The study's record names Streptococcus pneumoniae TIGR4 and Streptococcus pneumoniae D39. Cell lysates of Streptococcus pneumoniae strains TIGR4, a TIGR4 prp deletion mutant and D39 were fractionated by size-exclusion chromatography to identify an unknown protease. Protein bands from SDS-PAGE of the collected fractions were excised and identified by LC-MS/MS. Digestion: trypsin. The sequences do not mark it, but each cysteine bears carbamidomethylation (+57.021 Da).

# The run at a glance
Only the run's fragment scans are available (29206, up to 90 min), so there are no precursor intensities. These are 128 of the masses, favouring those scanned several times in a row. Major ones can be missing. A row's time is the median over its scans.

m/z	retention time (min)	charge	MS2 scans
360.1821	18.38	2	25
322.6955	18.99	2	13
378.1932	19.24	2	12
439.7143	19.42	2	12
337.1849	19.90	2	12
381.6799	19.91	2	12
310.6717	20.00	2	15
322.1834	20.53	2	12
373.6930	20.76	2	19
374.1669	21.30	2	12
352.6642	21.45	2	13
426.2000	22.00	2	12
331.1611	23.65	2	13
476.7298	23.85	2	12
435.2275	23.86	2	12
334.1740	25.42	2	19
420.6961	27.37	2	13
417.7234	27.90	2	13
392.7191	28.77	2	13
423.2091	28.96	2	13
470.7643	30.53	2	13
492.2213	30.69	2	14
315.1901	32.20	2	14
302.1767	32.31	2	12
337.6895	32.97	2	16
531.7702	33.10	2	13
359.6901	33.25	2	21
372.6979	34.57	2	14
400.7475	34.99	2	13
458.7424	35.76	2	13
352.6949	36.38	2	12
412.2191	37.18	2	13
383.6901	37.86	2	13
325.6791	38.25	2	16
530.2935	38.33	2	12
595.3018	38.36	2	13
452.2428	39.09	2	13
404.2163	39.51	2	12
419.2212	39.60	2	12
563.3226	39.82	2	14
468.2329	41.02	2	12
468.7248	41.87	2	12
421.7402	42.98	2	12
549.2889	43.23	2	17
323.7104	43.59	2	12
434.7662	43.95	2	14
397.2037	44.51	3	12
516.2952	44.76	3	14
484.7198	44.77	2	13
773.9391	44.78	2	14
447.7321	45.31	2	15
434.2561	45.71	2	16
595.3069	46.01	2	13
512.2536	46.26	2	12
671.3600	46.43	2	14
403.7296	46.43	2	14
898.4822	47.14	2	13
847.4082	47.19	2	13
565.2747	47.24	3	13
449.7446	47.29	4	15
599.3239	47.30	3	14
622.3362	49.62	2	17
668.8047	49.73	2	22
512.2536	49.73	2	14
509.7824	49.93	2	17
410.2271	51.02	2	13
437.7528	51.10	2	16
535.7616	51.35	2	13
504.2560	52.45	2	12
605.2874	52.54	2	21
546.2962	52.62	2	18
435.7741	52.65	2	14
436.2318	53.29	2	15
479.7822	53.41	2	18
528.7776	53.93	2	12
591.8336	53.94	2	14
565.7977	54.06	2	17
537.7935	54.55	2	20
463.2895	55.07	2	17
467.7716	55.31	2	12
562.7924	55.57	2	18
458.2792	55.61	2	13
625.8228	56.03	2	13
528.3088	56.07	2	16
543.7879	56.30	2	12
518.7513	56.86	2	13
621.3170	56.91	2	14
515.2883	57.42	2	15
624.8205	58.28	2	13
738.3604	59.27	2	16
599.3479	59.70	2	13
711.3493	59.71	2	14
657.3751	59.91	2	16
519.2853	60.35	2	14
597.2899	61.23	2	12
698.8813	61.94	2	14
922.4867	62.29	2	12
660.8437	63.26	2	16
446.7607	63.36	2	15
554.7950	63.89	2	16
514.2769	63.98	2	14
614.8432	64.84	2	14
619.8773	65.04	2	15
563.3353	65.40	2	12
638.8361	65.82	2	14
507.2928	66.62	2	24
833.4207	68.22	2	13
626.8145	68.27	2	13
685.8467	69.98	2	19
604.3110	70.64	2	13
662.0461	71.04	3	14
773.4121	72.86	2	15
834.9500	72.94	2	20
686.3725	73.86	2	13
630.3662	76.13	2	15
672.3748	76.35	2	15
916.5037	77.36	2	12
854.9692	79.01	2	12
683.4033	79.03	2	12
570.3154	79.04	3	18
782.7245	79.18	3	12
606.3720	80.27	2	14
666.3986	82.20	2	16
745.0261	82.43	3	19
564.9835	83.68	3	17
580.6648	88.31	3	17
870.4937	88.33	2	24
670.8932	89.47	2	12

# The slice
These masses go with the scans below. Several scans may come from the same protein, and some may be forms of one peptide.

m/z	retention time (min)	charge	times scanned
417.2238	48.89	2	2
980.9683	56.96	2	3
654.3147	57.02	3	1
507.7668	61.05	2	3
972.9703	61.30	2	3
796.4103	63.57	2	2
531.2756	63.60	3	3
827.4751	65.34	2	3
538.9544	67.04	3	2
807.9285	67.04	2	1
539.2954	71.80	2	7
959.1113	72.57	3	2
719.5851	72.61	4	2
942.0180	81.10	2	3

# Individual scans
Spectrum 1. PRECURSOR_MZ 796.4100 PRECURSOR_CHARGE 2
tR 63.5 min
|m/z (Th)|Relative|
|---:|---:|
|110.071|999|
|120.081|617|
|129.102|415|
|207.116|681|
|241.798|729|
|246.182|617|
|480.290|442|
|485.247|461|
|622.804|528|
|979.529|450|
Assignments:
mz,ion
246.18,y2 +VK
480.29,y4 +SF
485.25,b4
129.10,y1-H2O
207.12,a2
110.07,immonium H
120.08,immonium F
Possible identities:
1. SFIHQQEEISFVK (confidence 90%)

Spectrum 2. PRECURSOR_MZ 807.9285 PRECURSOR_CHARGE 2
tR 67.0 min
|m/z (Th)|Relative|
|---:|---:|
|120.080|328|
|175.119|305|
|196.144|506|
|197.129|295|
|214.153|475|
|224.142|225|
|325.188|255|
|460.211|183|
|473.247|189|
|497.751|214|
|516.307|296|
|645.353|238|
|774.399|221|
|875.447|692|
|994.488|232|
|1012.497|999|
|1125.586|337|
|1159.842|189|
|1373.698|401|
Assignments:
mz,ion
175.12,y1 +R
516.31,y4 +LVE
645.35,y5 +E
774.40,y6 +E
875.45,y7 +T
1012.50,y8 +H
1125.59,y9 +I
1373.70,y11 +TF
994.49,y8-H2O
497.75,y8-H2O(2+)
224.14,b2-H2O
325.19,b3-H2O
473.25,b4-NH3
214.15,a2
120.08,immonium F
Possible identities:
1. QITFIHTEELVER (confidence 99%)

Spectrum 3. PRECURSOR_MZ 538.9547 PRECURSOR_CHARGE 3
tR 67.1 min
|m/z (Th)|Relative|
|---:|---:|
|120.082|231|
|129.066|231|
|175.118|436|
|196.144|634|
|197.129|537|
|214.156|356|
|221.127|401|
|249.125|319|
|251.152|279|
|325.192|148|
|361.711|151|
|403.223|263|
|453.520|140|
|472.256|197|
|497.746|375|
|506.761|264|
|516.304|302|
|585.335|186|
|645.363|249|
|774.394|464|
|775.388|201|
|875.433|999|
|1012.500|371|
The same neutral mass as scan 2, at another charge and at about the same time. The peaks in common include that scan's y1, y4, y5, y6, y7 and y8.
Assignments:
mz,ion
175.12,y1 +R
403.22,y3 +VE
516.30,y4 +L
645.36,y5 +E
774.39,y6 +E
875.43,y7 +T
1012.50,y8 +H
506.76,y8(2+)
497.75,y8-H2O(2+)
325.19,b3-H2O
472.26,b4-H2O
585.34,b5-H2O
214.16,a2
120.08,immonium F
Possible identities:
1. QITFIHTEELVER (confidence 99%)

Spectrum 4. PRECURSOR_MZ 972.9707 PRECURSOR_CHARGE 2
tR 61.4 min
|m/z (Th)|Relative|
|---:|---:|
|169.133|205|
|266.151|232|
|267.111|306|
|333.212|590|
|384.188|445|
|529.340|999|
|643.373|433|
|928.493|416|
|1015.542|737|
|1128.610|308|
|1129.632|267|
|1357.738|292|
Assignments:
mz,ion
333.21,y3 +SVK
529.34,y5 +PV
643.37,y6 +N
928.49,y9 +GVE
1015.54,y10 +S
1128.61,y11 +L
Possible identities:
1. VGDGMQDNLSGVENPVSVK (confidence 90%)

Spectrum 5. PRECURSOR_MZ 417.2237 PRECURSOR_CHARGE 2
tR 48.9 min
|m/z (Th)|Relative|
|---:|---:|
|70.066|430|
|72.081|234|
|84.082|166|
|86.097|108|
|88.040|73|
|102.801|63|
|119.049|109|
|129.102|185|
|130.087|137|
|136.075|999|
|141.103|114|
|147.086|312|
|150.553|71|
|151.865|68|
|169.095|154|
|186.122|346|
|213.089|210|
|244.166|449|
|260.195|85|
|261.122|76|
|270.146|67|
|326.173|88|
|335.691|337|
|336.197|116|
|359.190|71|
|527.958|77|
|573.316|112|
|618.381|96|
Assignments:
mz,ion
244.17,y2 +PK
573.32,y5 +DLT
335.69,y6(2+) +P
261.12,b2 +YP
129.10,y1-H2O
130.09,y1-NH3
213.09,int PD
326.17,int PDL
70.07,immonium P
84.08,immonium K-NH3
86.10,immonium L/I
88.04,immonium D
136.08,immonium Y
Possible identities:
1. YPDLTPK (confidence 90%)

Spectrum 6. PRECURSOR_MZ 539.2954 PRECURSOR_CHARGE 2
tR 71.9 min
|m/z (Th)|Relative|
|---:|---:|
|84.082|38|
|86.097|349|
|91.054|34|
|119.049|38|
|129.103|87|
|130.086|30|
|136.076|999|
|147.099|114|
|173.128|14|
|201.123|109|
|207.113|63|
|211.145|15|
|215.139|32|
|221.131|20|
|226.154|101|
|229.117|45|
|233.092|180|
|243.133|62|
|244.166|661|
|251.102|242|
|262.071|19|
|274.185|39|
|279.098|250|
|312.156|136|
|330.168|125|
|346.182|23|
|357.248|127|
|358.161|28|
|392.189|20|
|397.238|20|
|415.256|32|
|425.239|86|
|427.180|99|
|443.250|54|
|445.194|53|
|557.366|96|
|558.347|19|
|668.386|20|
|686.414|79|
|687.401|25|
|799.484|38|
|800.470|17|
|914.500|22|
Assignments:
mz,ion
244.17,y2 +PK
357.25,y3 +L
557.37,y5 +SI
686.41,y6 +E
799.48,y7 +I
279.10,b2 +YD
392.19,b3 +I
129.10,y1-H2O
130.09,y1-NH3
226.15,y2-H2O
668.39,y6-H2O
251.10,a2
173.13,int SI-CO
201.12,int SI
211.15,int LP
215.14,int IE-CO
229.12,int DI
243.13,int IE
312.16,int IES-H2O
330.17,int IES
358.16,int DIE
443.25,int IESI
445.19,int DIES
84.08,immonium K-NH3
86.10,immonium L/I
136.08,immonium Y
Possible identities:
1. YDIESILPK (confidence 99%)

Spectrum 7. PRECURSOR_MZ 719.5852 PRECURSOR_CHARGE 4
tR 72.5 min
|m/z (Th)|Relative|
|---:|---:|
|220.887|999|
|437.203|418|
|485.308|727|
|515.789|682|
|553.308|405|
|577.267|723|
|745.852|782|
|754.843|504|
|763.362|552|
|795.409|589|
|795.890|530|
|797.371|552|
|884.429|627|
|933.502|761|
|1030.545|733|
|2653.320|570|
Assignments:
mz,ion
577.27,y4
553.31,b5
797.37,b7 +ED
754.84,b14(2+)
437.20,y6-H2O(2+)
745.85,b14-H2O(2+)
Possible identities:
1. ALRPDEDSLDATHSVYVDQWDWEK (confidence 60%)
2. another sequence or form (confidence 40%)

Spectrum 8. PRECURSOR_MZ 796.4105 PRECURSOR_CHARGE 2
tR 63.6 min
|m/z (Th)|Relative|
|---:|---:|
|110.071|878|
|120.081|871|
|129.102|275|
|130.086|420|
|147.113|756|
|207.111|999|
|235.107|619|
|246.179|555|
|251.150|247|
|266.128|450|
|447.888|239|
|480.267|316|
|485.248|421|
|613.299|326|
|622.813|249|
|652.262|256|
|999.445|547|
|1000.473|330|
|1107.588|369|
Assignments:
mz,ion
147.11,y1 +K
246.18,y2 +V
622.81,y10(2+)
235.11,b2 +SF
485.25,b4 +IH
613.30,b5 +Q
999.45,b8 +QEE
129.10,y1-H2O
130.09,y1-NH3
207.11,a2
251.15,int IH
110.07,immonium H
120.08,immonium F
Possible identities:
1. SFIHQQEEISFVK (confidence 99%)

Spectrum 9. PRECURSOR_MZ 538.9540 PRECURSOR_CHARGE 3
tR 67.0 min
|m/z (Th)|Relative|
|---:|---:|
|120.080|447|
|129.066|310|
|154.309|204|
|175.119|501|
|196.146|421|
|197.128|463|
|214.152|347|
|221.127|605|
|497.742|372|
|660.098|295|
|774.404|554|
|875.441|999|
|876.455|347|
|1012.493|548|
Same precursor as scan 3 and at about the same time. Shared peaks include that scan's y1, y6, y7 and y8.
Assignments:
mz,ion
175.12,y1 +R
774.40,y6
875.44,y7 +T
1012.49,y8 +H
497.74,y8-H2O(2+)
214.15,a2
120.08,immonium F
Possible identities:
1. QITFIHTEELVER (confidence 90%)

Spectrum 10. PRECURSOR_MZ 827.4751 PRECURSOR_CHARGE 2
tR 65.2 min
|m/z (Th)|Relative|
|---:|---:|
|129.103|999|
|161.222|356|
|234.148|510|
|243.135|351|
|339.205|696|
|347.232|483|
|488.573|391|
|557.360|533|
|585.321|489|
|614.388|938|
Assignments:
mz,ion
234.15,y2 +SK
347.23,y3 +L
557.36,y5 +PI
614.39,y6 +G
585.32,b5
129.10,y1-H2O
339.21,b3-H2O
243.14,int LE
Possible identities:
1. DKLEVVEVQGPILSK (confidence 90%)

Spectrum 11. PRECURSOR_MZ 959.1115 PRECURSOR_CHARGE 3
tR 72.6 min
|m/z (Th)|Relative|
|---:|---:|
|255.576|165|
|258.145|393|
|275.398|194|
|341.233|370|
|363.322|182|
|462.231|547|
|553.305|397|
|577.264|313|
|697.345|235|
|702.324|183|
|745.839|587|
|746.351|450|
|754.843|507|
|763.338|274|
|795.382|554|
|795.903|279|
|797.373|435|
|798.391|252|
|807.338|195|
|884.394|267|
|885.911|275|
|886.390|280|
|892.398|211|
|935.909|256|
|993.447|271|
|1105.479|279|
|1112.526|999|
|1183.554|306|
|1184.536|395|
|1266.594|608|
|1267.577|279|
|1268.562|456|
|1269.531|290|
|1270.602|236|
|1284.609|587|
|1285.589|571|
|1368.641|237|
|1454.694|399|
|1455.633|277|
Assignments:
mz,ion
462.23,y3 +WEK
577.26,y4 +D
763.34,y5 +W
1105.48,y8 +VDQ
1268.56,y9 +Y
341.23,b3 +ALR
553.31,b5 +PD
797.37,b7 +ED
884.39,b8 +S
1112.53,b10 +LD
1183.55,b11 +A
1284.61,b12 +T
754.84,b14(2+) +HS
885.91,b16(2+) +VY
258.15,y2-H2O
1266.59,b12-H2O
1267.58,b12-NH3
702.32,b13-H2O(2+)
745.84,b14-H2O(2+)
746.35,b14-NH3(2+)
795.38,b15-H2O(2+)
Possible identities:
1. ALRPDEDSLDATHSVYVDQWDWEK (confidence 99%)

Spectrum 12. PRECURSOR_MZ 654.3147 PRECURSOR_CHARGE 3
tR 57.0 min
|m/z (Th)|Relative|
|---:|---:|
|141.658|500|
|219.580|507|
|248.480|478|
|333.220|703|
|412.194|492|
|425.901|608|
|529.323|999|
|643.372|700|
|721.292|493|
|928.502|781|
Compared with scan 4, the neutral mass is about 16.00 Da heavier. Shared peaks include that scan's y3, y6 and y9.
Assignments:
mz,ion
333.22,y3 +SVK
643.37,y6 +NPV
928.50,y9 +GVE
Possible identities:
1. VGDGM[Oxidation]QDNLSGVENPVSVK (confidence 60%)
2. another sequence or form (confidence 40%)

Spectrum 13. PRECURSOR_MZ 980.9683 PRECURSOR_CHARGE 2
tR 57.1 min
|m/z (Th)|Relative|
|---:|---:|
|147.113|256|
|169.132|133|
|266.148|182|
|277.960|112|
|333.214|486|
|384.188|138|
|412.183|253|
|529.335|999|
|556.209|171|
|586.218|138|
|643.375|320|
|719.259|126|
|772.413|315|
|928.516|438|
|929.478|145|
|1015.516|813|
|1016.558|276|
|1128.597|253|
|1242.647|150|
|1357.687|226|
Compared with scan 4, this peptide measures about 16.00 Da heavier. Shared peaks include scan 4's y3, y5 and y6.
Assignments:
mz,ion
147.11,y1 +K
333.21,y3 +SV
529.34,y5 +PV
643.38,y6 +N
772.41,y7 +E
928.52,y9 +GV
1242.65,y12 +NLS
1357.69,y13 +D
719.26,b7
412.18,b5-CH4SO
586.22,b6-H2O
Possible identities:
1. VGDGM[Oxidation]QDNLSGVENPVSVK (confidence 90%)

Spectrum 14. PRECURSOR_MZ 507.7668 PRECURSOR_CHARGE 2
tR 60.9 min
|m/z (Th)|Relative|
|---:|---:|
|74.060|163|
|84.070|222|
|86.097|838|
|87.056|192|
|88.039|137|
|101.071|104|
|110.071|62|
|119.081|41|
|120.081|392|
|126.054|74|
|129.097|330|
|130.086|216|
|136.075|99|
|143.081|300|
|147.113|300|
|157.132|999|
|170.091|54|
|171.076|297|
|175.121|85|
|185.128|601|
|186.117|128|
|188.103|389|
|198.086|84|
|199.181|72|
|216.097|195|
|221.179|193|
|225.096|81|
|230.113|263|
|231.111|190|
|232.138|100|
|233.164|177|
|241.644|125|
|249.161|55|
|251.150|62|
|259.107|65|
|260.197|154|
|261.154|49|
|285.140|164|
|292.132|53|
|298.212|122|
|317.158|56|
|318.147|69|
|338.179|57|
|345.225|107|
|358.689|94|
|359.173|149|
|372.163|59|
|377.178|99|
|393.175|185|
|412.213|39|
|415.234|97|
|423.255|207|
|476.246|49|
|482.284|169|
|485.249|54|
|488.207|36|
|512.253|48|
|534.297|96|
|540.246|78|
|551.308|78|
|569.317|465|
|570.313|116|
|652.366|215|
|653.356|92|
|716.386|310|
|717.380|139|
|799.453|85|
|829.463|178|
Assignments:
mz,ion
147.11,y1 +K
260.20,y2 +L
423.26,y3 +Y
551.31,y4 +Q
652.37,y5 +T
216.10,b2 +NT
130.09,y1-NH3
534.30,y4-NH3
198.09,b2-H2O
87.06,a1
188.10,a2
359.17,int FTQ-H2O
377.18,int FTQ
393.18,int TQY
540.25,int FTQY
74.06,immonium T
86.10,immonium L/I
101.07,immonium Q
120.08,immonium F
136.08,immonium Y
Possible identities:
1. NTFTQYLK (confidence 99%)
Likely co-fragmented peptide: AILFSHLGR, 2+, precursor 507.30. Ions: b2 185.13, y2 232.14, b3 298.21, y3 345.23, y4 482.28, y5 569.32, y6 716.39, y7 829.46

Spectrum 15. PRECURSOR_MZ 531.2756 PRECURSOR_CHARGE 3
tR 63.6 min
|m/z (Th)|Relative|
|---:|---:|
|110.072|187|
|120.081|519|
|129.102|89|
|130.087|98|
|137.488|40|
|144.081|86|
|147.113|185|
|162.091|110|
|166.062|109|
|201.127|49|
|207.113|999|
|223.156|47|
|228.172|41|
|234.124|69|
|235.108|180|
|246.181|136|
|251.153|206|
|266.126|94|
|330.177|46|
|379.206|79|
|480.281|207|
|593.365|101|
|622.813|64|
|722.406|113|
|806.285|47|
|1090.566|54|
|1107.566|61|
Same neutral mass as scan 8, in a different charge state and at about the same time. Shared peaks include scan 8's b2, y1, y2 and y10(2+).
Assignments:
mz,ion
147.11,y1 +K
246.18,y2 +V
480.28,y4 +SF
593.37,y5 +I
722.41,y6 +E
1107.57,y9 +QQE
622.81,y10(2+) +H
235.11,b2 +SF
129.10,y1-H2O
130.09,y1-NH3
228.17,y2-H2O
330.18,b3-H2O
234.12,b4-H2O(2+)
207.11,a2
266.13,int HQ
379.21,int IHQ
110.07,immonium H
120.08,immonium F
Possible identities:
1. SFIHQQEEISFVK (confidence 99%)

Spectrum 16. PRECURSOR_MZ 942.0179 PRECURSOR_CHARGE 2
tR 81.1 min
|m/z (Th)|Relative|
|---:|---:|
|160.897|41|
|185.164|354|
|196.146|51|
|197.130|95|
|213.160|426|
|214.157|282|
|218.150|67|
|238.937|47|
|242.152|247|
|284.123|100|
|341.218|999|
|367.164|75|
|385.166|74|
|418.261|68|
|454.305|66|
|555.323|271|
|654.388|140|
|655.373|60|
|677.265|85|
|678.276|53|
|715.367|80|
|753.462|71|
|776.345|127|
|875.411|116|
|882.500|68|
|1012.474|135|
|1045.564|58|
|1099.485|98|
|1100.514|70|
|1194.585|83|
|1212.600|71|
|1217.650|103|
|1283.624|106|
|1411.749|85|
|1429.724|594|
Assignments:
mz,ion
218.15,y2 +AK
418.26,y4 +SL
555.32,y5 +H
654.39,y6 +V
753.46,y7 +V
882.50,y8 +E
1045.56,y9 +Y
1217.65,y11 +AT
1429.72,y13 +PD
715.37,y13(2+)
213.16,b2 +VL
341.22,b3 +Q
454.31,b4 +I
1212.60,b11-NH3
185.16,a2
284.12,int PDA
Possible identities:
1. VLQIPDATYEVVHSLAK (confidence 99%)

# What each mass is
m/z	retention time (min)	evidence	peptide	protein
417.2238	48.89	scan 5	YPDLTPK	a variant or close relative of asnA
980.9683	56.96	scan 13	VGDGM[Oxidation]QDNLSGVENPVSVK	asnA
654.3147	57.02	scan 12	VGDGM[Oxidation]QDNLSGVENPVSVK (uncertain)	asnA, if the peptide is right
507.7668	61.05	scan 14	NTFTQYLK	asnA
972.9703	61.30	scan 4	VGDGMQDNLSGVENPVSVK	asnA
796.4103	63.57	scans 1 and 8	SFIHQQEEISFVK	asnA
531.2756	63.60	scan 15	SFIHQQEEISFVK	asnA
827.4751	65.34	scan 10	DKLEVVEVQGPILSK	asnA
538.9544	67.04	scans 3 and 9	QITFIHTEELVER	asnA
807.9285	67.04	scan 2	QITFIHTEELVER	asnA
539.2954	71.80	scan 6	YDIESILPK	asnA
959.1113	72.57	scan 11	ALRPDEDSLDATHSVYVDQWDWEK	asnA
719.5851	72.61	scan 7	ALRPDEDSLDATHSVYVDQWDWEK (uncertain)	asnA, if the peptide is right
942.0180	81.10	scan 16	VLQIPDATYEVVHSLAK	asnA

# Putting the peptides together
- Scans 1, 2, 3, 4, 5, 6, 8, 9, 10, 11, 13, 14, 15 and 16: 9 peptides of Aspartate--ammonia ligase (asnA, Q04IJ8) or of its close relatives. Scans 7 and 12 may belong here too.